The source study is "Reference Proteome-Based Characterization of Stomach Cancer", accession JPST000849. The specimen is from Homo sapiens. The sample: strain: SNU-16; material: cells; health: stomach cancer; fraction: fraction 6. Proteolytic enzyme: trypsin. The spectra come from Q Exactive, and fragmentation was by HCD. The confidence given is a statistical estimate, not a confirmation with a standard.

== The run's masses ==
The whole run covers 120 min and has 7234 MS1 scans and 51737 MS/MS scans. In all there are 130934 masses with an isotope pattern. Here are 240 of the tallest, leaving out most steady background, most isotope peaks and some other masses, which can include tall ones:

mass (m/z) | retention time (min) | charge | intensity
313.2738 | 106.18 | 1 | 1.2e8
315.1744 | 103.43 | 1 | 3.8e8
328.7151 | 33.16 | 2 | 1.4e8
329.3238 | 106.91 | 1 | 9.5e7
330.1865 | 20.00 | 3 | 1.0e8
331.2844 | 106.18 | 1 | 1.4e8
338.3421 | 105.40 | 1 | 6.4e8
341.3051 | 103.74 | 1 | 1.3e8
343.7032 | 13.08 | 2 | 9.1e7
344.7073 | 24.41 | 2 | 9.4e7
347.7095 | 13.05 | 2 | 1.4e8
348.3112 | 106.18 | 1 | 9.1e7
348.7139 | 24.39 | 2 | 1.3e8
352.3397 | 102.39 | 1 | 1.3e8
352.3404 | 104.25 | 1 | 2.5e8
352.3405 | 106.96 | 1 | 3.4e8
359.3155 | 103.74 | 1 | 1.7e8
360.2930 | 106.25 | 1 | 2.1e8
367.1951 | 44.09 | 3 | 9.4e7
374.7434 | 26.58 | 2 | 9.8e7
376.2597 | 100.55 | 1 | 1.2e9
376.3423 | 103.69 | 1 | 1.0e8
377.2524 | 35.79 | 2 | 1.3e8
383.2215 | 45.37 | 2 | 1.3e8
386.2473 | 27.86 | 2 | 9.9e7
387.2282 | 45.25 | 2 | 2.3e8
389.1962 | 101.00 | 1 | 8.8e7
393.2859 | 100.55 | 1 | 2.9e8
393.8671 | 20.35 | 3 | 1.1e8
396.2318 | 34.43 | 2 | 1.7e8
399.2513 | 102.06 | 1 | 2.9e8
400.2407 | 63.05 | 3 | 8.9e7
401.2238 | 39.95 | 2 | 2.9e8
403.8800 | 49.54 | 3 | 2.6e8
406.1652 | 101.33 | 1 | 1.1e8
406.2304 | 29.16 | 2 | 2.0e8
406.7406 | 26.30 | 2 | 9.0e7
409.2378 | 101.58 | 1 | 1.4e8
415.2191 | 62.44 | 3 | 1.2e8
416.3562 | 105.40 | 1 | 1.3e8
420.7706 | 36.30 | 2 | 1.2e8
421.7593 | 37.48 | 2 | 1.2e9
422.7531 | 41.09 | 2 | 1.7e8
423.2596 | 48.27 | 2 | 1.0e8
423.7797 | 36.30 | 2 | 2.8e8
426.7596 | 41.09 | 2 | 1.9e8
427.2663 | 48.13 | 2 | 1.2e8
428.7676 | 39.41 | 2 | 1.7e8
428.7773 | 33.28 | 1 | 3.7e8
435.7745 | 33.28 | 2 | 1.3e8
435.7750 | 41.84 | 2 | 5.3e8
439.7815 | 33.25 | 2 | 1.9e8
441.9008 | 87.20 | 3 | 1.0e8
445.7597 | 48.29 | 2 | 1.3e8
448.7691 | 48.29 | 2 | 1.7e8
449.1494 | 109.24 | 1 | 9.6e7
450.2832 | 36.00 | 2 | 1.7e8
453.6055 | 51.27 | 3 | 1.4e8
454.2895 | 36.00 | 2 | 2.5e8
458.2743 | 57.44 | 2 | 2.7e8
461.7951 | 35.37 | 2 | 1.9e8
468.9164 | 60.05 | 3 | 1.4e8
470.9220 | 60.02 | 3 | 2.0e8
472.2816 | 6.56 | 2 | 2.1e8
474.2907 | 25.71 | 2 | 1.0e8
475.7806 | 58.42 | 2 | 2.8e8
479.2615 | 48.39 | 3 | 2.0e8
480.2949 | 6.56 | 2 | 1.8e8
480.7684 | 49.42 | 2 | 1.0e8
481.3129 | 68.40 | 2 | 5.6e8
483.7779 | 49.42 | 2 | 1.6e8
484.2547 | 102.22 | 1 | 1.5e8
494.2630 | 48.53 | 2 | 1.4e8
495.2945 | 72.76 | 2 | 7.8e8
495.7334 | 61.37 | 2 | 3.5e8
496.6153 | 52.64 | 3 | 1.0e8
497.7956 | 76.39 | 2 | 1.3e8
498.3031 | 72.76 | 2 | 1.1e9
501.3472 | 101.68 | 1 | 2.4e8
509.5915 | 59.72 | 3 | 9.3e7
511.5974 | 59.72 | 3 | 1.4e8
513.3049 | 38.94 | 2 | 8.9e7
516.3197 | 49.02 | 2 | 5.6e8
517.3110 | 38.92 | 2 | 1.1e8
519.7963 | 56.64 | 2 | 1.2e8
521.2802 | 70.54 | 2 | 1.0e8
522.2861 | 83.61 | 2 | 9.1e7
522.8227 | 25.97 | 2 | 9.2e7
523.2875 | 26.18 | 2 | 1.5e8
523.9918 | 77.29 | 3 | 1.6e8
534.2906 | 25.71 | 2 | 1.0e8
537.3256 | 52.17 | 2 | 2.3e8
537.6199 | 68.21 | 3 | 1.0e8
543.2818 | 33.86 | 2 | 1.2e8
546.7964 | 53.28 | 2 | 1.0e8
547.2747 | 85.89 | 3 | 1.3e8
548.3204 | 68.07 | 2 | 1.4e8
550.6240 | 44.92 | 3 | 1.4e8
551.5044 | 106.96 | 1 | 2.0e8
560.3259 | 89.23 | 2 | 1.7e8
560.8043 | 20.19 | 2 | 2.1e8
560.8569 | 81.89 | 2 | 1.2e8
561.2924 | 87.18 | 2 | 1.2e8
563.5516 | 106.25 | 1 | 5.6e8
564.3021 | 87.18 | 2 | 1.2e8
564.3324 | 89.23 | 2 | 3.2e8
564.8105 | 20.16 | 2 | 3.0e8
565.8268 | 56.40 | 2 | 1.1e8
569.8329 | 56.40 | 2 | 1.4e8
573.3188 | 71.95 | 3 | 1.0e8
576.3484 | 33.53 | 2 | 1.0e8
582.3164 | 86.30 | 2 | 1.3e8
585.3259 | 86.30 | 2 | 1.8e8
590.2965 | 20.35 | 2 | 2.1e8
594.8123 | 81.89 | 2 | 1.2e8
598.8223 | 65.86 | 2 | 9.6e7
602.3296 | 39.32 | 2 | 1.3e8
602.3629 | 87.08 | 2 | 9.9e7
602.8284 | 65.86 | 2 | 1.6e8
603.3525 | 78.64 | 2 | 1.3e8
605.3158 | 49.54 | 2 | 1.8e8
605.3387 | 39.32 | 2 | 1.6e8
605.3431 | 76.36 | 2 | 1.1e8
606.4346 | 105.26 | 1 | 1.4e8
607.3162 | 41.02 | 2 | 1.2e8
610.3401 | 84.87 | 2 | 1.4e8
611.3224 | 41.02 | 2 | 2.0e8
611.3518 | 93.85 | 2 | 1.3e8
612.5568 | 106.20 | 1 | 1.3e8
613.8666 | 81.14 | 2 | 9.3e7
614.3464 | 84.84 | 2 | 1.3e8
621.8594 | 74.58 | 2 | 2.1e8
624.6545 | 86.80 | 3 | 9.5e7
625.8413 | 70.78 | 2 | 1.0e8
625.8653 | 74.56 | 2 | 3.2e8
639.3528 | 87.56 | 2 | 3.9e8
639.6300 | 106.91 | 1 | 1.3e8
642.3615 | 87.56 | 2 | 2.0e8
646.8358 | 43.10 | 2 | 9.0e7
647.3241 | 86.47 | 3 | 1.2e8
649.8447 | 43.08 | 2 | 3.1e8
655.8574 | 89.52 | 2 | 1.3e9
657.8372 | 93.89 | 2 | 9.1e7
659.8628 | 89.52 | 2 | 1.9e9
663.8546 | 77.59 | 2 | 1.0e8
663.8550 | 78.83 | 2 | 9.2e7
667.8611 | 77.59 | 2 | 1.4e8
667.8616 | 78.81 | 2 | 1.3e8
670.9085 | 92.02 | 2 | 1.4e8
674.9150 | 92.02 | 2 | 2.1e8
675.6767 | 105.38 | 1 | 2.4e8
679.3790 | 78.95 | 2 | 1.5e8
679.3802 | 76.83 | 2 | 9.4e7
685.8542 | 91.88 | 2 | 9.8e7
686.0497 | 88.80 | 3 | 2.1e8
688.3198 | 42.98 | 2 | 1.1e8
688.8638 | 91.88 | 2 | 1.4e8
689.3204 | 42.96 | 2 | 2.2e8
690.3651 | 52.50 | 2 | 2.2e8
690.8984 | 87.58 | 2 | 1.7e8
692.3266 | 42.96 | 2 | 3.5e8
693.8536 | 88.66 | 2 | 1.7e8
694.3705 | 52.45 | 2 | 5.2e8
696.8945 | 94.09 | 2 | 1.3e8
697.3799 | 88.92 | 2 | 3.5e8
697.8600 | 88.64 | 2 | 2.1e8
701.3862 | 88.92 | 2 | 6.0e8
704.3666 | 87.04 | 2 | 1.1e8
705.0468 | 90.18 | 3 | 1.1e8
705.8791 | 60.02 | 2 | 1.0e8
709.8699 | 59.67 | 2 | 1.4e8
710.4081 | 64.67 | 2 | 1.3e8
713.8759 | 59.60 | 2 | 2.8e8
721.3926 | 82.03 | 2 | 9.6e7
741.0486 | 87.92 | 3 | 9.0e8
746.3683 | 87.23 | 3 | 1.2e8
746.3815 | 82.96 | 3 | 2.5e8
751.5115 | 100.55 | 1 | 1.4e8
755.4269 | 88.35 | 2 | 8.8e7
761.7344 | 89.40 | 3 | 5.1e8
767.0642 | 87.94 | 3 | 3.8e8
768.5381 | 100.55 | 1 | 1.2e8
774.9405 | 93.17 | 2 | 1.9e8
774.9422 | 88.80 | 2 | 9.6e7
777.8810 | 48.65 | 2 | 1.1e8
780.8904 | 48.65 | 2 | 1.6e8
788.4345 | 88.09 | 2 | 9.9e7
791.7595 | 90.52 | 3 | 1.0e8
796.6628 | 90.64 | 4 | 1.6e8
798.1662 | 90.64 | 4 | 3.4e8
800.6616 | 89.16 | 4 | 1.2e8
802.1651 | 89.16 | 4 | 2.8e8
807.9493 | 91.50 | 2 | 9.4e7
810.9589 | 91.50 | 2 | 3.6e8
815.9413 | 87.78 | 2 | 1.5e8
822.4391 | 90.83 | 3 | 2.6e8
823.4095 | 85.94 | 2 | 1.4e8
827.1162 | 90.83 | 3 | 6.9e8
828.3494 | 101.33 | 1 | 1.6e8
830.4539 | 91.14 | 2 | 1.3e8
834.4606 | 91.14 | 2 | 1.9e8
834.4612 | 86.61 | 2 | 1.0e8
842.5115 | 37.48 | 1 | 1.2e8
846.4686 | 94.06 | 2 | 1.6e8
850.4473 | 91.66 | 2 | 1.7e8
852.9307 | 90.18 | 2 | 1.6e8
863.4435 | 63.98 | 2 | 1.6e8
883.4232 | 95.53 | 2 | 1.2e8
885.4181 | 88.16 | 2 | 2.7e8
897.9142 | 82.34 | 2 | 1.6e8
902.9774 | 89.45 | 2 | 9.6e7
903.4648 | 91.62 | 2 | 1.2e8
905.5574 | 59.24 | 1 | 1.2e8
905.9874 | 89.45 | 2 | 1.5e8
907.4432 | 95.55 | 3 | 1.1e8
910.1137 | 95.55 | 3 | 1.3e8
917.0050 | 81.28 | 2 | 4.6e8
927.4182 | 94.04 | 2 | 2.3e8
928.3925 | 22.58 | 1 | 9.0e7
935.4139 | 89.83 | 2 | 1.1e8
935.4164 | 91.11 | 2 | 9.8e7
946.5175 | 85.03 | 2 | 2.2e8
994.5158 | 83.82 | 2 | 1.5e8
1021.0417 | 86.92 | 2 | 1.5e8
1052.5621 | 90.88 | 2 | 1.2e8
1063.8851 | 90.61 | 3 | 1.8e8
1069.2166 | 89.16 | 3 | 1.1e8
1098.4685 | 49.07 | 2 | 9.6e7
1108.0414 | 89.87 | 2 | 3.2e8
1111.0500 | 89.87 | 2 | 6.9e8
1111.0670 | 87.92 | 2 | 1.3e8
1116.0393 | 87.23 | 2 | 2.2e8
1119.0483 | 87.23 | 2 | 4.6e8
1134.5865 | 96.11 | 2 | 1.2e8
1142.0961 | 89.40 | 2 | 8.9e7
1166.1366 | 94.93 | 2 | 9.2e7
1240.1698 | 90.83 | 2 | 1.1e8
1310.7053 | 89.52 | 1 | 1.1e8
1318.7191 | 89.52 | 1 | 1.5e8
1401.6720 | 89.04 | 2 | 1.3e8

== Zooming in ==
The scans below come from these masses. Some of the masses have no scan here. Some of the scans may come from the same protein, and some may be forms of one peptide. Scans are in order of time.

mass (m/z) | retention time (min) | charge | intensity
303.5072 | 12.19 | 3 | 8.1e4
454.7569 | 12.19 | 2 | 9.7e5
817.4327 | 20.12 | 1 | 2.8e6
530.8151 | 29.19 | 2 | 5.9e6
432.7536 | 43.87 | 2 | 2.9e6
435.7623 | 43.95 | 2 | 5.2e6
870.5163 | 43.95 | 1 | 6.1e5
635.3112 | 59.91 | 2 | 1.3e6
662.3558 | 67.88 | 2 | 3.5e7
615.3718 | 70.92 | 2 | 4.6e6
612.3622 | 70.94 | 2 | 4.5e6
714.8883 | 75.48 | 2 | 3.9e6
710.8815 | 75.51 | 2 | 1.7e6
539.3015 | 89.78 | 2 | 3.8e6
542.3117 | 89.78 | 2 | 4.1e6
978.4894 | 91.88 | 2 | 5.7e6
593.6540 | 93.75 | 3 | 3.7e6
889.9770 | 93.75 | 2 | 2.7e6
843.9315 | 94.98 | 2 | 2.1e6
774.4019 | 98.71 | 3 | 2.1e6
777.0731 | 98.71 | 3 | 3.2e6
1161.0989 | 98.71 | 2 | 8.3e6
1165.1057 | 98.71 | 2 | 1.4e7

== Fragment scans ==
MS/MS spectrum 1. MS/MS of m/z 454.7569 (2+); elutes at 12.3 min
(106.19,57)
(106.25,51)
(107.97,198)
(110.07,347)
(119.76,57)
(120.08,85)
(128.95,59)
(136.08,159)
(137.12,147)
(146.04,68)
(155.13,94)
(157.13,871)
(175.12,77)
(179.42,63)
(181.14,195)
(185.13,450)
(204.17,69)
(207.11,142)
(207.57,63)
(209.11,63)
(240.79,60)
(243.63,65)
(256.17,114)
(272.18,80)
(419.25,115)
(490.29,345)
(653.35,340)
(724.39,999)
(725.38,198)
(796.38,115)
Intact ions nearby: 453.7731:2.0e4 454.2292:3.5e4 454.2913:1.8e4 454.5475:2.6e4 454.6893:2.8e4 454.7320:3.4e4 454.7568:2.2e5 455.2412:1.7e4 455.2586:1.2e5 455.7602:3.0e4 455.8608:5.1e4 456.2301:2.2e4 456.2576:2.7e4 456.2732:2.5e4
Annotated peaks: 181.14: y(1) +R(+6), 419.25: y(3) +TH, 490.29: y(4) +A, 653.35: y(5) +Y, 724.39: y(6) +A, 185.13: b(2) +AI, 256.17: b(3) +A, 157.13: a(2), 110.07: immonium H, 136.08: immonium Y
Proposed peptides: {"AIAYATHR(+6)": 0.99}

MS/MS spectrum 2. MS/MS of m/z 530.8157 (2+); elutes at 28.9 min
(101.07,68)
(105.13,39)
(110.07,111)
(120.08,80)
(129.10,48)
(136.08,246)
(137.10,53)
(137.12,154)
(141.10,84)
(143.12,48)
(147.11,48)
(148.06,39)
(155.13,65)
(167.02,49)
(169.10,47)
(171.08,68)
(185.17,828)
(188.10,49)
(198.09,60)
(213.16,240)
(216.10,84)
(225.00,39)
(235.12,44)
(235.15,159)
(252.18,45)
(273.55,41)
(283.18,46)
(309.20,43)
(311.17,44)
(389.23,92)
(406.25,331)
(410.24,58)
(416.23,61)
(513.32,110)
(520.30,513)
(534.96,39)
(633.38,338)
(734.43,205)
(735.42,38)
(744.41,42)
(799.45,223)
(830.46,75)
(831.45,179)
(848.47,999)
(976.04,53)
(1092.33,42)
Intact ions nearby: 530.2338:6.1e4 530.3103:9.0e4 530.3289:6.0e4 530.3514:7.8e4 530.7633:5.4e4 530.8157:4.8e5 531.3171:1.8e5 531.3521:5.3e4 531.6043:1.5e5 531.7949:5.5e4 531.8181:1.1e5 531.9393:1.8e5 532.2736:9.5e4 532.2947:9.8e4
Annotated peaks: 252.18: y(2) +AR(+6), 309.20: y(3) +G, 406.25: y(4) +P, 520.30: y(5) +N, 633.38: y(6) +I, 734.43: y(7) +T, 848.47: y(8) +N, 213.16: b(2) +LV, 389.23: y(4)-NH3, 830.46: y(8)-H2O, 831.45: y(8)-NH3, 416.23: y(8)-NH3^2+, 410.24: b(4)-H2O, 735.42: b(7)-NH3, 185.17: a(2), 188.10: int NT-CO, 198.09: int NT-H2O, 216.10: int NT
Proposed peptides: {"LVNTINPGAR(+6)": 0.99}

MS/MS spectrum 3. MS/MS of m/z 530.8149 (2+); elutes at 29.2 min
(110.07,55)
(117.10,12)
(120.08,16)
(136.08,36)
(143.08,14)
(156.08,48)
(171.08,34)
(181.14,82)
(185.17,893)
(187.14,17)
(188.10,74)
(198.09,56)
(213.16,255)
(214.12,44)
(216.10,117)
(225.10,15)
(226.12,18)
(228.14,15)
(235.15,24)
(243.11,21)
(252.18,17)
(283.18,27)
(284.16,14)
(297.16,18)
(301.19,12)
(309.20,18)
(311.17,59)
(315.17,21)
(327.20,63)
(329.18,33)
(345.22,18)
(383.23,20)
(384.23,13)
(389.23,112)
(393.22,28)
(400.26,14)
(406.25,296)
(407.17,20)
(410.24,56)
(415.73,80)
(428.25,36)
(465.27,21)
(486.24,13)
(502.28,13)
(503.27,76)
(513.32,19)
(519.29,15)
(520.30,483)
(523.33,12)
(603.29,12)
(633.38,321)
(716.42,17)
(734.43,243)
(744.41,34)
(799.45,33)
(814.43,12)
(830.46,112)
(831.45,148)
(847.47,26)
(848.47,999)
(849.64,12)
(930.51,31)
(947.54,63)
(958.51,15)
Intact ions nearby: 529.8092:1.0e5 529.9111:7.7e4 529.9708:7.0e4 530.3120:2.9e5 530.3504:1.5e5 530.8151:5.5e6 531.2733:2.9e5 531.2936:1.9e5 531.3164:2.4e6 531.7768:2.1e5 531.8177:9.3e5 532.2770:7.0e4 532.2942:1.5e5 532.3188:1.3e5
The same precursor as scan 2 and at about the same time. Shared peaks include that scan's b(2), y(2), y(3), y(4), y(5), y(6), y(7) and y(8).
Annotated peaks: 181.14: y(1) +R(+6), 252.18: y(2) +A, 309.20: y(3) +G, 406.25: y(4) +P, 520.30: y(5) +N, 633.38: y(6) +I, 734.43: y(7) +T, 848.47: y(8) +N, 947.54: y(9) +V, 213.16: b(2) +LV, 327.20: b(3) +N, 428.25: b(4) +T, 389.23: y(4)-NH3, 503.27: y(5)-NH3, 716.42: y(7)-H2O, 830.46: y(8)-H2O, 831.45: y(8)-NH3, 415.73: y(8)-H2O^2+, 930.51: y(9)-NH3, 465.27: y(9)-H2O^2+, 410.24: b(4)-H2O, 523.33: b(5)-H2O, 185.17: a(2), 400.26: a(4), 188.10: int NT-CO, 198.09: int NT-H2O, 214.12: int VN, 216.10: int NT, 226.12: int PGA, 228.14: int IN, 297.16: int VNT-H2O, 311.17: int NTI-H2O, 315.17: int VNT, 329.18: int NTI
Proposed peptides: {"LVNTINPGAR(+6)": 0.99}

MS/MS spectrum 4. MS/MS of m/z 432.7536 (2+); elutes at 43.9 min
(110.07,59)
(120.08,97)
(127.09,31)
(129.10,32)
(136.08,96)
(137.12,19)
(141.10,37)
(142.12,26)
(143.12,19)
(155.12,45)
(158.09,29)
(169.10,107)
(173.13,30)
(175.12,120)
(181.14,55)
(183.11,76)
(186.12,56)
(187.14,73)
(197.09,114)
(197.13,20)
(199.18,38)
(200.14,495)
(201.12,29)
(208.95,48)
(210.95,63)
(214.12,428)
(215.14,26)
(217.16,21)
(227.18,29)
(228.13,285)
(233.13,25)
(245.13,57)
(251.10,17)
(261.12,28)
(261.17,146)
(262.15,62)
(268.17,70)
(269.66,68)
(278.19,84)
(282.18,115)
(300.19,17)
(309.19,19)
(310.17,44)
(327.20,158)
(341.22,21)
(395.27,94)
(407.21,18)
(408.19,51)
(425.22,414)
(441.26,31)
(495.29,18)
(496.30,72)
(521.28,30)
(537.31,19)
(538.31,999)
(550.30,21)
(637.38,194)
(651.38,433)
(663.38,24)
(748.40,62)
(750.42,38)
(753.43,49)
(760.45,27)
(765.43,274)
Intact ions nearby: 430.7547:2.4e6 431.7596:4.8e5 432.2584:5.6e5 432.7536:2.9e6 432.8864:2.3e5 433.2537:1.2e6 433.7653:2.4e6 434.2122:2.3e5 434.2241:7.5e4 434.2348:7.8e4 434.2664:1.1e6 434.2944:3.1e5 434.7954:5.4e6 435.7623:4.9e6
Annotated peaks: 175.12: y(1) +R, 262.15: y(2) +S, 425.22: y(3) +Y, 651.38: y(5) +LL, 765.43: y(6) +N, 214.12: b(2) +VN, 327.20: b(3) +L, 158.09: y(1)-NH3, 245.13: y(2)-NH3, 407.21: y(3)-H2O, 408.19: y(3)-NH3, 748.40: y(6)-NH3, 197.09: b(2)-NH3, 309.19: b(3)-H2O, 310.17: b(3)-NH3, 186.12: a(2), 199.18: int LL-CO, 200.14: int NL-CO, 227.18: int LL, 228.13: int NL, 251.10: int YS, 341.22: int NLL, 136.08: immonium Y
Proposed peptides: {"VNLLYSR": 0.99}

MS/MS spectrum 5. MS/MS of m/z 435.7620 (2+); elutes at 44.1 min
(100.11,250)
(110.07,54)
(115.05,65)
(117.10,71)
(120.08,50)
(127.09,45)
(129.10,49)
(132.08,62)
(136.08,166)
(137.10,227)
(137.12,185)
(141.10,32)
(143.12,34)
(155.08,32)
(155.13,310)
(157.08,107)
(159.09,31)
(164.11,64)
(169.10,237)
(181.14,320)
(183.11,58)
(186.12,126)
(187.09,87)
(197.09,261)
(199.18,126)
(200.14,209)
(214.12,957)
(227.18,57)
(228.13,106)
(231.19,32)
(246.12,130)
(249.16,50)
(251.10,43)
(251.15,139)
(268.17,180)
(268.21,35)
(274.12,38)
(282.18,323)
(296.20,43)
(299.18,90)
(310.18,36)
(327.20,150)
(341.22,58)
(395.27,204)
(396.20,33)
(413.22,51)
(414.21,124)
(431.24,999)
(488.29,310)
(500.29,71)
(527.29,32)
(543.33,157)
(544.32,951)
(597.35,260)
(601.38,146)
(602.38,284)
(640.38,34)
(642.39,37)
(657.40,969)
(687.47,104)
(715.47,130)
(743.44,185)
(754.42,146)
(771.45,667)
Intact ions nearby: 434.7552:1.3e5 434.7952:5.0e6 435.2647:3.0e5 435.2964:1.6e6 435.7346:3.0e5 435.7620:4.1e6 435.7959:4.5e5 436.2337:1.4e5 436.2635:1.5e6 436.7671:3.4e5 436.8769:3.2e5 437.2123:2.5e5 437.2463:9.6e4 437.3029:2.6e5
Relative to scan 4, this peptide measures about 6.02 Da heavier. Recurring here: that scan's b(2) and b(3). Moved by the same mass: scan 4's y(1) to 181.14, y(2) to 268.17, y(3) to 431.24, y(5) to 657.40, y(6) to 771.45.
Annotated peaks: 181.14: y(1) +R(+6), 268.17: y(2) +S, 431.24: y(3) +Y, 544.32: y(4) +L, 657.40: y(5) +L, 771.45: y(6) +N, 214.12: b(2) +VN, 327.20: b(3) +L, 164.11: y(1)-NH3, 251.15: y(2)-NH3, 413.22: y(3)-H2O, 414.21: y(3)-NH3, 527.29: y(4)-NH3, 640.38: y(5)-NH3, 754.42: y(6)-NH3, 197.09: b(2)-NH3, 310.18: b(3)-NH3, 186.12: a(2), 199.18: int LL-CO, 200.14: int NL-CO, 227.18: int LL, 228.13: int NL, 251.10: int YS, 341.22: int NLL, 136.08: immonium Y
Proposed peptides: {"VNLLYSR(+6)": 0.99}

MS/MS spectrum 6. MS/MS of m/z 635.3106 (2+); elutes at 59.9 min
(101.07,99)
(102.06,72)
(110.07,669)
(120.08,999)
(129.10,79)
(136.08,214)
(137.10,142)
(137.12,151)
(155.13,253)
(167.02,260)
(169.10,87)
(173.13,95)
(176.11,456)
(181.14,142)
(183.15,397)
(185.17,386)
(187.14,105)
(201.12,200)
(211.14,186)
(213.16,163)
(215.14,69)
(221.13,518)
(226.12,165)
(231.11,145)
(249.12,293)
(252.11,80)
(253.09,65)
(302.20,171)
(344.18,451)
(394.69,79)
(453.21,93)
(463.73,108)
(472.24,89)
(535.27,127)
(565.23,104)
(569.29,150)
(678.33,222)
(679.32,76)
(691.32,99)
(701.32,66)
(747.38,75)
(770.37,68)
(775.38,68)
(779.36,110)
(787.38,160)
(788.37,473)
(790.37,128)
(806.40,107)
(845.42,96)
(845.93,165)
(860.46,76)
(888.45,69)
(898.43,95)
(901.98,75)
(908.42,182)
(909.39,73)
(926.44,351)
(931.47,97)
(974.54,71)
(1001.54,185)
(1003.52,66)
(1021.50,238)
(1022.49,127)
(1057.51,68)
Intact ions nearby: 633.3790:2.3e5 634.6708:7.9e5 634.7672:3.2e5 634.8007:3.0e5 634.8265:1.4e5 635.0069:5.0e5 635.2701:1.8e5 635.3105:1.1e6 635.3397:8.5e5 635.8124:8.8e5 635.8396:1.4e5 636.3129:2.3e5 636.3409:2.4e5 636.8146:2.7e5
Annotated peaks: 344.18: y(3) +PID, 472.24: y(4) +Q, 569.29: y(5) +P, 908.42: y(8) +SDH, 1021.50: y(9) +I, 249.12: b(2) +FT, 701.32: b(6), 926.44: b(8) +PQ, 463.73: b(8)^2+, 231.11: b(2)-H2O, 221.13: a(2), 453.21: int ISDH, 101.07: immonium Q, 110.07: immonium H, 120.08: immonium F
Proposed peptides: {"FTISDHPQPID": 0.99}

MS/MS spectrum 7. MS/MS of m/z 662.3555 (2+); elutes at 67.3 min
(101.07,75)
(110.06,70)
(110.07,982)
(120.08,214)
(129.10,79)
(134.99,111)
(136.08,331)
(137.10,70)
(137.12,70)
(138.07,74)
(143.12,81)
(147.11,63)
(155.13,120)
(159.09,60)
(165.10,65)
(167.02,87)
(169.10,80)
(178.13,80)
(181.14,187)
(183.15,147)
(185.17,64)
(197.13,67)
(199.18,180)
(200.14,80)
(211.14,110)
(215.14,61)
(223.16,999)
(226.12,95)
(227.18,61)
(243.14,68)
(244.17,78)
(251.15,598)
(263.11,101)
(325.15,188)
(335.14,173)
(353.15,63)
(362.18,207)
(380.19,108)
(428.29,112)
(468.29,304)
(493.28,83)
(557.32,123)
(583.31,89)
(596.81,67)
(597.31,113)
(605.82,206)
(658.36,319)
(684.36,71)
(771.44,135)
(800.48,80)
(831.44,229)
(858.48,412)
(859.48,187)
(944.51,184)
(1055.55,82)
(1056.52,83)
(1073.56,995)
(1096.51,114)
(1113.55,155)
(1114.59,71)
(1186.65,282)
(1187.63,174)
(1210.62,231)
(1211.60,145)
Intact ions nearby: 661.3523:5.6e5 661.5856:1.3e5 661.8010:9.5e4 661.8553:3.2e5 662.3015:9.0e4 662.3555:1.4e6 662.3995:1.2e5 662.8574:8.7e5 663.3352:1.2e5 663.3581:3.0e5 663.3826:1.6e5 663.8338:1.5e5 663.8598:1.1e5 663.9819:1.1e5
Annotated peaks: 181.14: y(1) +R(+6), 468.29: y(4) +LSS, 583.31: y(5) +D, 684.36: y(6) +T, 831.44: y(7) +F, 944.51: y(8) +I, 1073.56: y(9) +E, 1186.65: y(10) +I, 251.15: b(2) +HI, 380.19: b(3) +E, 493.28: b(4) +I, 1056.52: b(9), 1055.55: y(9)-H2O, 362.18: b(3)-H2O, 223.16: a(2), 215.14: int IE-CO, 243.14: int IE, 110.07: immonium H, 120.08: immonium F
Proposed peptides: {"HIEIFTDLSSR(+6)": 0.99}

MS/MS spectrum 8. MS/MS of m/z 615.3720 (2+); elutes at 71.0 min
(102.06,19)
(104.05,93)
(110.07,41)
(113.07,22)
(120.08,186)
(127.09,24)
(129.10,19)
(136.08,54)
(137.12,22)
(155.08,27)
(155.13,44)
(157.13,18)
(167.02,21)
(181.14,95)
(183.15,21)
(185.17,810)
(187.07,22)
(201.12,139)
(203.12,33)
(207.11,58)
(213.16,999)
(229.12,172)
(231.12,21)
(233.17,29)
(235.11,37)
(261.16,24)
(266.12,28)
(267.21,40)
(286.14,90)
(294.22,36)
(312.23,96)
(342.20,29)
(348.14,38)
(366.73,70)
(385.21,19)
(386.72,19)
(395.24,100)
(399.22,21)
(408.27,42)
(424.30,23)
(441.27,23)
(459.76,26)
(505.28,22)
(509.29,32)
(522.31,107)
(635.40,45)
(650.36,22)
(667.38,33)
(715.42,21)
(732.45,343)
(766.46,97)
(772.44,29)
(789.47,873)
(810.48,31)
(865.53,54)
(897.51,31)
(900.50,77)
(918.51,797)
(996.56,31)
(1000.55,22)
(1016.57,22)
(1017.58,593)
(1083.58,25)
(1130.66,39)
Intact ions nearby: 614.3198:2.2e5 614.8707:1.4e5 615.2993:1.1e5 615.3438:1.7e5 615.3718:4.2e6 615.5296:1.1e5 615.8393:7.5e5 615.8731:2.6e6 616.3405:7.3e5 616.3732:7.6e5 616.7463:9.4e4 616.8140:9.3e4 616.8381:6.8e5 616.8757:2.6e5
Annotated peaks: 181.14: y(1) +R(+6), 294.22: y(2) +L, 408.27: y(3) +N, 522.31: y(4) +N, 635.40: y(5) +L, 732.45: y(6) +P, 366.73: y(6)^2+, 789.47: y(7) +G, 395.24: y(7)^2+, 918.51: y(8) +E, 459.76: y(8)^2+, 1017.58: y(9) +V, 509.29: y(9)^2+, 1130.66: y(10) +L, 213.16: b(2) +VL, 312.23: b(3) +V, 441.27: b(4) +E, 505.28: y(4)-NH3, 715.42: y(6)-NH3, 772.44: y(7)-NH3, 386.72: y(7)-NH3^2+, 900.50: y(8)-H2O, 1000.55: y(9)-NH3, 185.17: a(2), 127.09: int GP-CO, 155.08: int GP, 187.07: int EG, 201.12: int VE-CO, 229.12: int VE, 286.14: int VEG, 342.20: int LVE, 399.22: int LVEG
Proposed peptides: {"VLVEGPLNNLR(+6)": 0.99}

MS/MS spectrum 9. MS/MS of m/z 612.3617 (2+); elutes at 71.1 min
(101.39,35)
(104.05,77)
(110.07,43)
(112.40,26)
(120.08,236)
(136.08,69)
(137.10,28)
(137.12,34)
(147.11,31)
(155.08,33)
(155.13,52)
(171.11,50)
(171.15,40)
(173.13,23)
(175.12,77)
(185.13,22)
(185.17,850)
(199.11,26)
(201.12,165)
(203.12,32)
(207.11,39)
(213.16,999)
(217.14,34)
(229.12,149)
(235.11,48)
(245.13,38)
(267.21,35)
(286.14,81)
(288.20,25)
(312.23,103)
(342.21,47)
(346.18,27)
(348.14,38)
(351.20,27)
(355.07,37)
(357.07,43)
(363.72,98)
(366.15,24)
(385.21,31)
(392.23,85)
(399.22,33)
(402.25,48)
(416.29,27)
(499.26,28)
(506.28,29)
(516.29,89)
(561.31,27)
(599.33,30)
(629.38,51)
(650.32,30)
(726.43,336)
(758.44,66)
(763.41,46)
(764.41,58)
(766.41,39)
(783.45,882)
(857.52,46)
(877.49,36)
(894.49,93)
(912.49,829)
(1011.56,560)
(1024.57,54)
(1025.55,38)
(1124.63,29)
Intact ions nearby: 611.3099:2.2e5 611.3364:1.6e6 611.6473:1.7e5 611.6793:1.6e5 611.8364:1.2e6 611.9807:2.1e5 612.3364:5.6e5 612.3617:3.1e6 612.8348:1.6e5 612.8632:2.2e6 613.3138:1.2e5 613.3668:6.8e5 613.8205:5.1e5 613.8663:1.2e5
Relative to scan 8, this peptide measures about 6.02 Da lighter. Shared peaks include scan 8's b(2) and b(3). Shifted by that mass: that scan's y(1) to 175.12, y(2) to 288.20, y(3) to 402.25, y(4) to 516.29, y(5) to 629.38.
Annotated peaks: 175.12: y(1) +R, 288.20: y(2) +L, 402.25: y(3) +N, 516.29: y(4) +N, 629.38: y(5) +L, 726.43: y(6) +P, 363.72: y(6)^2+, 783.45: y(7) +G, 392.23: y(7)^2+, 912.49: y(8) +E, 1011.56: y(9) +V, 506.28: y(9)^2+, 213.16: b(2) +VL, 312.23: b(3) +V, 499.26: y(4)-NH3, 894.49: y(8)-H2O, 185.17: a(2), 155.08: int GP, 201.12: int VE-CO, 229.12: int VE, 286.14: int VEG, 342.21: int LVE, 399.22: int LVEG
Proposed peptides: {"VLVEGPLNNLR": 0.99}

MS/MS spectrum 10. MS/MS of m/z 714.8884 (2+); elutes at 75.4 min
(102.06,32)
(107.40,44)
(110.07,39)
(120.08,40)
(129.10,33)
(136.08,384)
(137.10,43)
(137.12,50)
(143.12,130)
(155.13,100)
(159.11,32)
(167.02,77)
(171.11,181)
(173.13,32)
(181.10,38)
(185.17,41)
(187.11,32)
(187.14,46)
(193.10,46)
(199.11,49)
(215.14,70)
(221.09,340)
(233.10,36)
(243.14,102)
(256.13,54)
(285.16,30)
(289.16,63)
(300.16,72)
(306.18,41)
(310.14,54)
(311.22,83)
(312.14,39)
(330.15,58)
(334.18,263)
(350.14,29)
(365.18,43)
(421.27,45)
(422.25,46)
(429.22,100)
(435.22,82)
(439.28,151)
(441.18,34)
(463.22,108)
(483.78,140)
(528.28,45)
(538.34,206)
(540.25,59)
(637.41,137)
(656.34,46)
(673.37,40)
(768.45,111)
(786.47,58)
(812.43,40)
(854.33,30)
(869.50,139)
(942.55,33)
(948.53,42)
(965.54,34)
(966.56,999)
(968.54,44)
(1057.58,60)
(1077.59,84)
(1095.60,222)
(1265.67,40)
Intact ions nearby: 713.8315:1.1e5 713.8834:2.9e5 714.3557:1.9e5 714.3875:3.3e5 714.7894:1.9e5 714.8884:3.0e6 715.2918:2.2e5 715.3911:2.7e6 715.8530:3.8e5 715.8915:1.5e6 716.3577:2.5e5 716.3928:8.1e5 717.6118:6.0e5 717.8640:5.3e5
Annotated peaks: 155.13: y(1) +K(+8), 311.22: y(3) +GV, 439.28: y(4) +Q, 538.34: y(5) +V, 637.41: y(6) +V, 768.45: y(7) +M, 869.50: y(8) +T, 966.56: y(9) +P, 483.78: y(9)^2+, 1095.60: y(10) +E, 221.09: b(2) +YG, 334.18: b(3) +I, 463.22: b(4) +E, 137.12: y(1)-H2O, 421.27: y(4)-H2O, 422.25: y(4)-NH3, 1077.59: y(10)-H2O, 193.10: a(2), 306.18: a(3), 435.22: a(4), 143.12: int GI-CO, 171.11: int GI, 181.10: int PT-H2O, 199.11: int PT, 215.14: int IE-CO, 233.10: int TM, 243.14: int IE, 285.16: int VQG, 300.16: int GIE, 312.14: int PTM-H2O, 330.15: int PTM, 429.22: int PTMV, 528.28: int PTMVV, 656.34: int PTMVVQ, 102.06: immonium E, 136.08: immonium Y
Proposed peptides: {"YGIEPTMVVQGVK(+8)": 0.99}

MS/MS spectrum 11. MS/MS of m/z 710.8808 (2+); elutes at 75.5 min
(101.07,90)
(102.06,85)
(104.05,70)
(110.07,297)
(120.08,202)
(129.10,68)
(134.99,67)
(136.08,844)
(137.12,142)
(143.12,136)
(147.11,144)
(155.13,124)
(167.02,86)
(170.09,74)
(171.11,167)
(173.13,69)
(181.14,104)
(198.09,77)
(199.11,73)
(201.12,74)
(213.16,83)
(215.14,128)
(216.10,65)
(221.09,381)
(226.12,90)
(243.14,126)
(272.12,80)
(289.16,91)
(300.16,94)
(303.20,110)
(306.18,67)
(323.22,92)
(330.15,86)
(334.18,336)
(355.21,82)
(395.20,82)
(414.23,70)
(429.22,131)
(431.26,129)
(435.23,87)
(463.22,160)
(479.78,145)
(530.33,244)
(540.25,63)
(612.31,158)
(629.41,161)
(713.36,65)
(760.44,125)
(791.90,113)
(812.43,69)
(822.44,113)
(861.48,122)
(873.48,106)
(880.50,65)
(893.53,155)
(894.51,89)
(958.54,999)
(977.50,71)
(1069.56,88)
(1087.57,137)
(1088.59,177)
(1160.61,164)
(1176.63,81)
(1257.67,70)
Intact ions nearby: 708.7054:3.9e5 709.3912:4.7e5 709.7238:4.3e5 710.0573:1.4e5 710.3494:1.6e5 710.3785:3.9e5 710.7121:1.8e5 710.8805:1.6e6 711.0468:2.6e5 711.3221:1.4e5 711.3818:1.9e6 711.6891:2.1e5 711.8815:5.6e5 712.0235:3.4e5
Relative to scan 10, the neutral mass is about 8.02 Da lighter. The peaks in common include scan 10's b(2), b(3) and b(4). Shifted by that mass: that scan's y(1) to 147.11, y(3) to 303.20, y(4) to 431.26, y(5) to 530.33, y(6) to 629.41.
Annotated peaks: 147.11: y(1) +K, 303.20: y(3) +GV, 431.26: y(4) +Q, 530.33: y(5) +V, 629.41: y(6) +V, 760.44: y(7) +M, 861.48: y(8) +T, 958.54: y(9) +P, 479.78: y(9)^2+, 221.09: b(2) +YG, 334.18: b(3) +I, 463.22: b(4) +E, 129.10: y(1)-H2O, 414.23: y(4)-NH3, 306.18: a(3), 435.23: a(4), 143.12: int GI-CO, 171.11: int GI, 199.11: int PT, 215.14: int IE-CO, 243.14: int IE, 300.16: int GIE, 330.15: int PTM, 429.22: int PTMV, 101.07: immonium Q, 102.06: immonium E, 104.05: immonium M, 136.08: immonium Y
Proposed peptides: {"YGIEPTMVVQGVK": 0.99}

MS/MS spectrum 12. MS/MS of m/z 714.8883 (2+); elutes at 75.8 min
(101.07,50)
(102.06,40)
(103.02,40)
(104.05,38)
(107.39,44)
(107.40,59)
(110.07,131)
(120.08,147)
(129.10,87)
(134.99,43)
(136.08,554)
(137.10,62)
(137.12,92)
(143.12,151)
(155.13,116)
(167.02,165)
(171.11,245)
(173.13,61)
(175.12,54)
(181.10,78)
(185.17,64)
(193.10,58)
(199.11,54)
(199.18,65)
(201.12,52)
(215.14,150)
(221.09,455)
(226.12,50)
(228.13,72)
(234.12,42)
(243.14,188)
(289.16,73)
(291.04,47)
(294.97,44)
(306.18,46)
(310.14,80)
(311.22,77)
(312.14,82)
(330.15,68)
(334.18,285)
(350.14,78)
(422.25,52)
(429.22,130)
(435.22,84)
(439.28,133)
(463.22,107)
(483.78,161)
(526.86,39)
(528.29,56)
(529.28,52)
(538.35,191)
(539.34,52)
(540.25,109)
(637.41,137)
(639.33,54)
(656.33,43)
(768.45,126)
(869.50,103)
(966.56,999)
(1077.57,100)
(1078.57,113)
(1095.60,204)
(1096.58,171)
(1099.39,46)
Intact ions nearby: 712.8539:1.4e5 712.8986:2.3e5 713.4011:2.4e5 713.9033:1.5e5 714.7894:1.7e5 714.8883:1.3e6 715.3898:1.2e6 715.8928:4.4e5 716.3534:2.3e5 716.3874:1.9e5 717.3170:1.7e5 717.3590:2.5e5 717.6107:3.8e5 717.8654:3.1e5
Same precursor as scan 10 and at about the same time. Shared peaks include scan 10's y(4), y(5), y(6), y(7), y(8), y(9), y(9)^2+ and y(10).
Annotated peaks: 155.13: y(1) +K(+8), 311.22: y(3) +GV, 439.28: y(4) +Q, 538.35: y(5) +V, 637.41: y(6) +V, 768.45: y(7) +M, 869.50: y(8) +T, 966.56: y(9) +P, 483.78: y(9)^2+, 1095.60: y(10) +E, 221.09: b(2) +YG, 334.18: b(3) +I, 463.22: b(4) +E, 137.12: y(1)-H2O, 422.25: y(4)-NH3, 1077.57: y(10)-H2O, 1078.57: y(10)-NH3, 193.10: a(2), 306.18: a(3), 435.22: a(4), 143.12: int GI-CO, 171.11: int GI, 181.10: int PT-H2O, 199.11: int PT, 215.14: int IE-CO, 228.13: int VQ, 243.14: int IE, 312.14: int PTM-H2O, 330.15: int PTM, 429.22: int PTMV, 528.29: int PTMVV, 101.07: immonium Q, 102.06: immonium E, 104.05: immonium M, 136.08: immonium Y
Proposed peptides: {"YGIEPTMVVQGVK(+8)": 0.99}

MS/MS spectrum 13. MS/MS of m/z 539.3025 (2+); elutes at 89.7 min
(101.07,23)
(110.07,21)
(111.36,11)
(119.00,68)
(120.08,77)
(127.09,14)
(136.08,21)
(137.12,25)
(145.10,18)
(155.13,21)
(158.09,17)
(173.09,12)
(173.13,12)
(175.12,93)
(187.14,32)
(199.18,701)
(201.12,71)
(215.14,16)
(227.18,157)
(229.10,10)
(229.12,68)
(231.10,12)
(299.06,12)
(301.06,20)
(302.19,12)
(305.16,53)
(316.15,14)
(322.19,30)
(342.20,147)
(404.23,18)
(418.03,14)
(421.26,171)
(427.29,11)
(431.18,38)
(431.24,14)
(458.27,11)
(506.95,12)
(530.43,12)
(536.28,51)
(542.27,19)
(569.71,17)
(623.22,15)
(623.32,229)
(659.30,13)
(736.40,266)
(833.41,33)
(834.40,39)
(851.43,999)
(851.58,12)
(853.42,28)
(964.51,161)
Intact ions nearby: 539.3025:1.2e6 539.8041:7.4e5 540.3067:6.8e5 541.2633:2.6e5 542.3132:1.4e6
Annotated peaks: 175.12: y(1) +R, 322.19: y(2) +F, 421.26: y(3) +V, 536.28: y(4) +D, 623.32: y(5) +S, 736.40: y(6) +I, 851.43: y(7) +D, 964.51: y(8) +I, 227.18: b(2) +II, 342.20: b(3) +D, 158.09: y(1)-NH3, 305.16: y(2)-NH3, 404.23: y(3)-NH3, 834.40: y(7)-NH3, 199.18: a(2), 173.13: int IS-CO, 201.12: int IS, 229.12: int ID, 316.15: int DIS, 431.18: int DISD, 120.08: immonium F
Proposed peptides: {"IIDISDVFR": 0.99}

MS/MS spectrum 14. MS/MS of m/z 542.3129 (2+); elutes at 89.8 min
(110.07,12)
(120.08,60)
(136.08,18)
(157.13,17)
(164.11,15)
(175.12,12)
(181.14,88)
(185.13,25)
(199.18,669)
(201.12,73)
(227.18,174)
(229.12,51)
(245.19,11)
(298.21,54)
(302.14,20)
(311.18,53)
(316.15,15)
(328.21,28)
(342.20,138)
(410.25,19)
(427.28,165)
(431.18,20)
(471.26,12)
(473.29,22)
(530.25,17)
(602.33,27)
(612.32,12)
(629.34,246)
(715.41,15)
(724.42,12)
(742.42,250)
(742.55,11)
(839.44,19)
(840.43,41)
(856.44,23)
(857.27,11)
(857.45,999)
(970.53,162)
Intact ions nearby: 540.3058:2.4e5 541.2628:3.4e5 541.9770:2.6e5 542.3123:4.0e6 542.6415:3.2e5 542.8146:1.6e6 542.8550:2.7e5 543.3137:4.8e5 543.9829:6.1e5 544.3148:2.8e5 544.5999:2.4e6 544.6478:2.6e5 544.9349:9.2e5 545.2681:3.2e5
Compared with scan 13, the neutral mass is about 6.02 Da heavier. The peaks in common include that scan's b(2) and b(3). Shifted by that mass: that scan's y(1) to 181.14, y(2) to 328.21, y(3) to 427.28, y(5) to 629.34, y(6) to 742.42.
Annotated peaks: 181.14: y(1) +R(+6), 328.21: y(2) +F, 427.28: y(3) +V, 629.34: y(5) +SD, 742.42: y(6) +I, 857.45: y(7) +D, 970.53: y(8) +I, 227.18: b(2) +II, 342.20: b(3) +D, 164.11: y(1)-NH3, 311.18: y(2)-NH3, 410.25: y(3)-NH3, 612.32: y(5)-NH3, 839.44: y(7)-H2O, 840.43: y(7)-NH3, 199.18: a(2), 201.12: int IS, 229.12: int ID, 302.14: int SDV, 316.15: int DIS, 431.18: int DISD, 120.08: immonium F
Proposed peptides: {"IIDISDVFR(+6)": 0.99}

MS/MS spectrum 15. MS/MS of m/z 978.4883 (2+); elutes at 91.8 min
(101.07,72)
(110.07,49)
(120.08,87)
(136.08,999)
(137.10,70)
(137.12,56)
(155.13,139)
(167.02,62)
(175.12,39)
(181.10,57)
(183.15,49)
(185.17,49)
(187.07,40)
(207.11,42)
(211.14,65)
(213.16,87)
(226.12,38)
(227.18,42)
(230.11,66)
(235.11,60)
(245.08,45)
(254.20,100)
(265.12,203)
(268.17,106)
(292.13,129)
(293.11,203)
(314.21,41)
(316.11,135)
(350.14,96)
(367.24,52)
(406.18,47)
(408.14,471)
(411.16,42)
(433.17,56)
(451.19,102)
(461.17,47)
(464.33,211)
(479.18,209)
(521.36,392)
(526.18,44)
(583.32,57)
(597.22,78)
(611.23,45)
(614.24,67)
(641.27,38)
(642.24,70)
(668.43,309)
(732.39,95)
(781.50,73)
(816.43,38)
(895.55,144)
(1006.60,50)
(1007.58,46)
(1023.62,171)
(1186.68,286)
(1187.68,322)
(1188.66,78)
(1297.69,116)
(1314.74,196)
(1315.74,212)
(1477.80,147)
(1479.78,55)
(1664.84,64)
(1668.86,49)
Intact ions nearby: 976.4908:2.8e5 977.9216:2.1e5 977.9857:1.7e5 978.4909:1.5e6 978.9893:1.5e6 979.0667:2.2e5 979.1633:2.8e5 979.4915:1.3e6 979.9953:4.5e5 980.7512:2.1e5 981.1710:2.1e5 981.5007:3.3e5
Annotated peaks: 155.13: y(1) +K(+8), 254.20: y(2) +V, 464.33: y(4) +PL, 521.36: y(5) +G, 668.43: y(6) +F, 781.50: y(7) +I, 895.55: y(8) +N, 1023.62: y(9) +Q, 1186.68: y(10) +Y, 1314.74: y(11) +Q, 1477.80: y(12) +Y, 293.11: b(2) +YE, 408.14: b(3) +D, 479.18: b(4) +A, 642.24: b(5) +Y, 137.12: y(1)-H2O, 1006.60: y(9)-NH3, 461.17: b(4)-H2O, 265.12: a(2), 451.19: a(4), 614.24: a(5), 183.15: int PL-CO, 185.17: int LV-CO, 187.07: int DA, 207.11: int AY-CO, 211.14: int PL, 213.16: int LV, 235.11: int AY, 245.08: int ED, 268.17: int GPL, 292.13: int YQ, 316.11: int EDA, 350.14: int DAY, 367.24: int GPLV, 406.18: int YQN, 101.07: immonium Q, 120.08: immonium F, 136.08: immonium Y, 1187.68: y(10) iso1, 1315.74: y(11) iso1
Proposed peptides: {"YEDAYQYQNIFGPLVK(+8)": 0.99}

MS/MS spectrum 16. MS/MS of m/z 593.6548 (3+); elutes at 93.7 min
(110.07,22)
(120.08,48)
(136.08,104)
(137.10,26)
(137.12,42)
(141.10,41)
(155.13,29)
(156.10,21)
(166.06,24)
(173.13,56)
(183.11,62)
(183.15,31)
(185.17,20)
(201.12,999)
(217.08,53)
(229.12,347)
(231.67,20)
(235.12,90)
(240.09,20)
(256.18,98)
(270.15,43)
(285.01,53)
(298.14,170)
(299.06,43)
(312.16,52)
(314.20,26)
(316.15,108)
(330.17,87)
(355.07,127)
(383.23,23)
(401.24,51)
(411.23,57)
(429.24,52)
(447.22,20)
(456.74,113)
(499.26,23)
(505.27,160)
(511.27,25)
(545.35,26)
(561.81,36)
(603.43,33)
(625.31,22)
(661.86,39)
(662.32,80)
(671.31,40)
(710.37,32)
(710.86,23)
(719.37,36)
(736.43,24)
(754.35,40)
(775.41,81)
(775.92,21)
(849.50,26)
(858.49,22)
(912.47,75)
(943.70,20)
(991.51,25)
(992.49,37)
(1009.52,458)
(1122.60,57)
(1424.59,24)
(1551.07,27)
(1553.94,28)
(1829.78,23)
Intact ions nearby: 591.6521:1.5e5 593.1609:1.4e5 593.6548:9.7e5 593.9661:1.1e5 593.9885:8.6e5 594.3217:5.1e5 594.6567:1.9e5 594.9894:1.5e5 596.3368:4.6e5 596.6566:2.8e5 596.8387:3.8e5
Annotated peaks: 155.13: y(1) +K(+8), 256.18: y(2) +T, 499.26: y(4) +NE, 662.32: y(5) +Y, 775.41: y(6) +L, 912.47: y(7) +H, 456.74: y(7)^2+, 1009.52: y(8) +P, 505.27: y(8)^2+, 1122.60: y(9) +L, 561.81: y(9)^2+, 661.86: y(11)^2+ +TV, 719.37: y(12)^2+ +D, 775.92: y(13)^2+ +L, 229.12: b(2) +DL, 137.12: y(1)-H2O, 991.51: y(8)-H2O, 992.49: y(8)-NH3, 710.37: y(12)-H2O^2+, 710.86: y(12)-NH3^2+, 201.12: a(2), 314.20: a(3), 217.08: int DT, 235.12: int PH, 298.14: int DTV-H2O, 312.16: int LDT-H2O, 316.15: int DTV, 330.17: int LDT, 429.24: int LDTV, 511.27: int PHLY, 625.31: int PHLYN, 754.35: int PHLYNE, 110.07: immonium H, 136.08: immonium Y
Proposed peptides: {"DLLDTVLPHLYNETK(+8)": 0.99}

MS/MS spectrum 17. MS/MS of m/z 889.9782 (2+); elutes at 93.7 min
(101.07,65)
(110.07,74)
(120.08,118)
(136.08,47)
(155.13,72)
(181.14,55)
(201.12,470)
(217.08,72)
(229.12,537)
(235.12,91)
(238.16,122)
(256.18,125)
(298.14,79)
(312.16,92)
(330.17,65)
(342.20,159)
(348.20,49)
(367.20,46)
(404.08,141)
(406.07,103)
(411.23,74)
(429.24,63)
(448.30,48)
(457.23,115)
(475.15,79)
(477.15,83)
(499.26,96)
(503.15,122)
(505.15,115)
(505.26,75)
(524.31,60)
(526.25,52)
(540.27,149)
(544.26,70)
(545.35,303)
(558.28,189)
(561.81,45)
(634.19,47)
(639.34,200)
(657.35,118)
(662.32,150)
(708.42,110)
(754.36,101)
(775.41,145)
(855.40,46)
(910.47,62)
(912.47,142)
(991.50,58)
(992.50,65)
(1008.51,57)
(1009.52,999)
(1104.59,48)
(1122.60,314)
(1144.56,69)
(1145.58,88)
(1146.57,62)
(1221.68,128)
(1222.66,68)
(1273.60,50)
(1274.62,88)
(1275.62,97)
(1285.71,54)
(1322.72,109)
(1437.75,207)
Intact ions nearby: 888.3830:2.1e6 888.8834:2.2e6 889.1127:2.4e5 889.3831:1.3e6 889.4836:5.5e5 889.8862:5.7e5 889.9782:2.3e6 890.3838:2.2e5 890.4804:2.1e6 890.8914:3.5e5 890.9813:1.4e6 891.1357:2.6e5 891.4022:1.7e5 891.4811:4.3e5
Same neutral mass as scan 16, at another charge and at about the same time. Shared peaks include that scan's y(4), y(5), y(6), y(7), y(8), y(8)^2+, y(9) and y(9)^2+.
Annotated peaks: 155.13: y(1) +K(+8), 256.18: y(2) +T, 499.26: y(4) +NE, 662.32: y(5) +Y, 775.41: y(6) +L, 912.47: y(7) +H, 1009.52: y(8) +P, 505.26: y(8)^2+, 1122.60: y(9) +L, 561.81: y(9)^2+, 1221.68: y(10) +V, 1322.72: y(11) +T, 1437.75: y(12) +D, 229.12: b(2) +DL, 342.20: b(3) +L, 457.23: b(4) +D, 558.28: b(5) +T, 657.35: b(6) +V, 238.16: y(2)-H2O, 992.50: y(8)-NH3, 1104.59: y(9)-H2O, 540.27: b(5)-H2O, 639.34: b(6)-H2O, 201.12: a(2), 429.24: a(4), 217.08: int DT, 235.12: int PH, 312.16: int LDT-H2O, 330.17: int LDT, 348.20: int LPH, 754.36: int PHLYNE, 110.07: immonium H, 136.08: immonium Y
Proposed peptides: {"DLLDTVLPHLYNETK(+8)": 0.99}

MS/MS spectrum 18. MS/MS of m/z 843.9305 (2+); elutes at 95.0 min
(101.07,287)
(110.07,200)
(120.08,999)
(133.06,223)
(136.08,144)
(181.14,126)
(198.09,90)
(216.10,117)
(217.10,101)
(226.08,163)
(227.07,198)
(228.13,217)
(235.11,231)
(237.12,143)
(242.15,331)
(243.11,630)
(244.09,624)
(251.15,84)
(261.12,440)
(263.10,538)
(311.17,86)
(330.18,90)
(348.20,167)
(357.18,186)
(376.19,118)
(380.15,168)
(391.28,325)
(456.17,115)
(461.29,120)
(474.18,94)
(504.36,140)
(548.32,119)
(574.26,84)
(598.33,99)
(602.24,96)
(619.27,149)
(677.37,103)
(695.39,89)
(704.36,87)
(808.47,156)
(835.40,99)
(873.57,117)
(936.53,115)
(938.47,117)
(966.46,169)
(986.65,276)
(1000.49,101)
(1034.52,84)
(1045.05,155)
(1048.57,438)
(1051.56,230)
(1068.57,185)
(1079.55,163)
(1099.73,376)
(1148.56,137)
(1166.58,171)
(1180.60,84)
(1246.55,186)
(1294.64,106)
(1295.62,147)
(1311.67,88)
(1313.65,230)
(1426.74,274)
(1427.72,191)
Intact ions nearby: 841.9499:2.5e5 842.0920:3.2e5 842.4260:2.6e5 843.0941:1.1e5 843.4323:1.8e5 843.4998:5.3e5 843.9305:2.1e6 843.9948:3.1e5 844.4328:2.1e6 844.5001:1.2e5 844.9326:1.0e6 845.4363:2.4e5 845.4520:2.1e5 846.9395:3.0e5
Annotated peaks: 133.06: y(1) +N, 261.12: y(2) +Q, 1068.57: y(9), 1311.67: y(11) +NE, 263.10: b(2) +FD, 376.19: b(3) +L, 619.27: b(5) +NE, 966.46: b(8) +PLH, 1079.55: b(9) +L, 1166.58: b(10) +S, 1313.65: b(11) +F, 1426.74: b(12) +L, 243.11: y(2)-H2O, 244.09: y(2)-NH3, 357.18: y(3)-NH3, 704.36: y(6)-NH3, 1051.56: y(9)-NH3, 1180.60: y(10)-NH3, 1294.64: y(11)-NH3, 602.24: b(5)-NH3, 1148.56: b(10)-H2O, 1295.62: b(11)-H2O, 235.11: a(2), 938.47: a(8), 835.40: parent-NH3^2+, 228.13: int LN, 242.15: int LQ, 251.15: int LH, 461.29: int PLHL, 548.32: int PLHLS, 695.39: int PLHLSF, 101.07: immonium Q, 110.07: immonium H, 120.08: immonium F
Proposed peptides: {"FDLNEPLHLSFLQN": 0.99}

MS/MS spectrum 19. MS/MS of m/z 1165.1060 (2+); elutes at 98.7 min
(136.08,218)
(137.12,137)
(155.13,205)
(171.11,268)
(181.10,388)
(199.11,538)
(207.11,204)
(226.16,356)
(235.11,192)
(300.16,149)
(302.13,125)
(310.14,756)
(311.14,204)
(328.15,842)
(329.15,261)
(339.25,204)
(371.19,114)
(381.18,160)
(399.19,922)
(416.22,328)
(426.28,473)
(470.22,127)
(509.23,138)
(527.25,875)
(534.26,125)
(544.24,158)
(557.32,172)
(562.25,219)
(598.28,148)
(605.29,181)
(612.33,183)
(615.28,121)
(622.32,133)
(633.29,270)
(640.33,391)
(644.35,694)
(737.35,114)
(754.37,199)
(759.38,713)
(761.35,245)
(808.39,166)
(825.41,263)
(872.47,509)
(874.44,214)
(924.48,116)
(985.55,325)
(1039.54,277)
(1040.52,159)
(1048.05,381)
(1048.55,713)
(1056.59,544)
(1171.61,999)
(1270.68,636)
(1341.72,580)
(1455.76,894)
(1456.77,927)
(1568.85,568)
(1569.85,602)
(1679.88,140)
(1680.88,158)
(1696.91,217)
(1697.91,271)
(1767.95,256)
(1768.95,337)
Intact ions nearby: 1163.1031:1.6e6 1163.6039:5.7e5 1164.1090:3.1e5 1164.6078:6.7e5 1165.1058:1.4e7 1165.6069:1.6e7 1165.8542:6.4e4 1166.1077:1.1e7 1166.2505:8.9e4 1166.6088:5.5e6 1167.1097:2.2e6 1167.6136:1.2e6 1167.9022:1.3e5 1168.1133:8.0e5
Annotated peaks: 155.13: y(1) +K(+8), 226.16: y(2) +A, 339.25: y(3) +L, 426.28: y(4) +S, 557.32: y(5) +M, 644.35: y(6) +S, 759.38: y(7) +D, 872.47: y(8) +I, 985.55: y(9) +L, 1056.59: y(10) +A, 1171.61: y(11) +D, 1270.68: y(12) +V, 1341.72: y(13) +A, 1455.76: y(14) +N, 1568.85: y(15) +L, 1696.91: y(16) +Q, 1767.95: y(17) +A, 1048.05: y(20)^2+ +PTE, 235.11: b(2) +YA, 562.25: b(5) +PTE, 633.29: b(6) +A, 761.35: b(7) +Q, 874.44: b(8) +L, 137.12: y(1)-H2O, 1679.88: y(16)-NH3, 1039.54: y(20)-NH3^2+, 544.24: b(5)-H2O, 615.28: b(6)-H2O, 207.11: a(2), 534.26: a(5), 605.29: a(6), 171.11: int AV, 181.10: int PT-H2O, 199.11: int PT, 300.16: int DAL, 302.13: int TEA, 310.14: int PTE-H2O, 328.15: int PTE, 399.19: int APTE, 527.25: int PTEAQ, 640.33: int PTEAQL, 136.08: immonium Y, 1048.55: y(20)^2+ iso1, 1456.77: y(14) iso1, 1569.85: y(15) iso1, 1680.88: y(16)-NH3 iso1, 1697.91: y(16) iso1, 1768.95: y(17) iso1
Proposed peptides: {"YAPTEAQLNAVDALIDSMSLAK(+8)": 0.90}

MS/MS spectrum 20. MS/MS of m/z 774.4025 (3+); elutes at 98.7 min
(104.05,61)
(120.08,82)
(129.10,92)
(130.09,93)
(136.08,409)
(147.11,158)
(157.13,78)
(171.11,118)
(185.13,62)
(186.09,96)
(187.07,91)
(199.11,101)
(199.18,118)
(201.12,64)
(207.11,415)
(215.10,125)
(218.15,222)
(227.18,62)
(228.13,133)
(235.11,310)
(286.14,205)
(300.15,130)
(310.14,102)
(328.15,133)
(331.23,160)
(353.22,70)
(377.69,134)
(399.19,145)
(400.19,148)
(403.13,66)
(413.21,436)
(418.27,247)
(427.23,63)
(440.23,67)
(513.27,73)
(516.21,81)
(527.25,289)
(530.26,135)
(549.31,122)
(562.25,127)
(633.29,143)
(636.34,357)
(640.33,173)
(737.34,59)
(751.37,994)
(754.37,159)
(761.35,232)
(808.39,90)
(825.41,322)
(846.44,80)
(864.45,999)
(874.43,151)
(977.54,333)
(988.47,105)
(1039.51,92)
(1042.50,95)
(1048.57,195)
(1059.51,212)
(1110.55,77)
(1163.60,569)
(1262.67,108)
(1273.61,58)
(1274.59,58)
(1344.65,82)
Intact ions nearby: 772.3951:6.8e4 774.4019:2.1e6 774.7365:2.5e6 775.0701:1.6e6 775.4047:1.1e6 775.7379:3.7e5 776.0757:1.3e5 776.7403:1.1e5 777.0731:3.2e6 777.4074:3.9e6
Compared with scan 19, this peptide measures about 8.01 Da lighter. Recurring here: scan 19's b(2), b(5), b(6), b(7) and b(8). Moved by the same mass: scan 19's y(1) to 147.11, y(2) to 218.15, y(3) to 331.23, y(4) to 418.27, y(5) to 549.31.
Annotated peaks: 147.11: y(1) +K, 218.15: y(2) +A, 331.23: y(3) +L, 418.27: y(4) +S, 549.31: y(5) +M, 636.34: y(6) +S, 751.37: y(7) +D, 864.45: y(8) +I, 977.54: y(9) +L, 1048.57: y(10) +A, 1163.60: y(11) +D, 1262.67: y(12) +V, 235.11: b(2) +YA, 562.25: b(5) +PTE, 633.29: b(6) +A, 761.35: b(7) +Q, 874.43: b(8) +L, 988.47: b(9) +N, 1059.51: b(10) +A, 1273.61: b(12) +VD, 1344.65: b(13) +A, 129.10: y(1)-H2O, 130.09: y(1)-NH3, 201.12: y(2)-NH3, 846.44: y(8)-H2O, 207.11: a(2), 157.13: int AL-CO, 171.11: int AV, 185.13: int AL, 186.09: int NA, 187.07: int DA, 199.11: int PT, 199.18: int LI-CO, 215.10: int VD, 227.18: int LI, 228.13: int LN, 286.14: int AVD, 300.15: int DAL, 310.14: int PTE-H2O, 328.15: int PTE, 399.19: int APTE, 400.19: int NAVD, 427.23: int AQLN, 527.25: int PTEAQ, 640.33: int PTEAQL, 104.05: immonium M, 136.08: immonium Y
Proposed peptides: {"YAPTEAQLNAVDALIDSMSLAK": 0.90}

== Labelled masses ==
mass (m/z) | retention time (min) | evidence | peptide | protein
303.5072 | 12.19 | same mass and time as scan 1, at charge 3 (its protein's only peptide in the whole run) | AIAYATHR(+6) | PSMB8 (rests on one peptide)
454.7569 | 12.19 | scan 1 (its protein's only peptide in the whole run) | AIAYATHR(+6) | PSMB8 (rests on one peptide)
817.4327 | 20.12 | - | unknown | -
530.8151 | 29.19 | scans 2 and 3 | LVNTINPGAR(+6) | UPF1
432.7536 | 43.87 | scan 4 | VNLLYSR | ECH1
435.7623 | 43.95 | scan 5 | VNLLYSR(+6) | ECH1
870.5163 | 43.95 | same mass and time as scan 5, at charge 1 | VNLLYSR(+6) | ECH1
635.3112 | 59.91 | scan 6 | FTISDHPQPID | CAND1
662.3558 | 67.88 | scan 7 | HIEIFTDLSSR(+6) | XRCC5
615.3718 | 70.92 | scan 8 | VLVEGPLNNLR(+6) | UPF1
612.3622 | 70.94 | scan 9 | VLVEGPLNNLR | UPF1
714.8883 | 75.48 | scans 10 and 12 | YGIEPTMVVQGVK(+8) | UBA6
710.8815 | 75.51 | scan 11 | YGIEPTMVVQGVK | UBA6
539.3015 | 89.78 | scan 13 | IIDISDVFR | DARS2
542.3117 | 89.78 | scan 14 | IIDISDVFR(+6) | DARS2
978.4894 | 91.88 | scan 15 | YEDAYQYQNIFGPLVK(+8) | UPF1
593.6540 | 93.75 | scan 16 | DLLDTVLPHLYNETK(+8) | CAND1
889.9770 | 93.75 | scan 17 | DLLDTVLPHLYNETK(+8) | CAND1
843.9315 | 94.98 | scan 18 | FDLNEPLHLSFLQN | UBA6
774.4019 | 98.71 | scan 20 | YAPTEAQLNAVDALIDSMSLAK | XRCC5
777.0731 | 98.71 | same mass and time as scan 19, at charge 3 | YAPTEAQLNAVDALIDSMSLAK(+8) | XRCC5
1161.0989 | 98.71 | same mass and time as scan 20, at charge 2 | YAPTEAQLNAVDALIDSMSLAK | XRCC5
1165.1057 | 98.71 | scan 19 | YAPTEAQLNAVDALIDSMSLAK(+8) | XRCC5

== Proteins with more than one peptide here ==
- Scans 2, 3, 8, 9 and 15: 3 peptides of Regulator of nonsense transcripts 1 (UPF1, Q92900). These scans cover residues 296-311, 908-918 and 930-939 of its 1129 residues.
- Scans 6, 16 and 17: 2 peptides of Cullin-associated NEDD8-dissociated protein 1 (CAND1, Q86VP6). These scans cover residues 991-1001 and 1043-1057 of its 1230 residues.
- Scans 7, 19 and 20: 2 peptides of X-ray repair cross-complementing protein 5 (XRCC5, P13010). These scans cover residues 131-141 and 444-465 of its 732 residues.
- Scans 10, 11, 12 and 18: 2 peptides of Ubiquitin-like modifier-activating enzyme 6 (UBA6, A0AVT1). These scans cover residues 747-760 and 979-991 of its 1052 residues.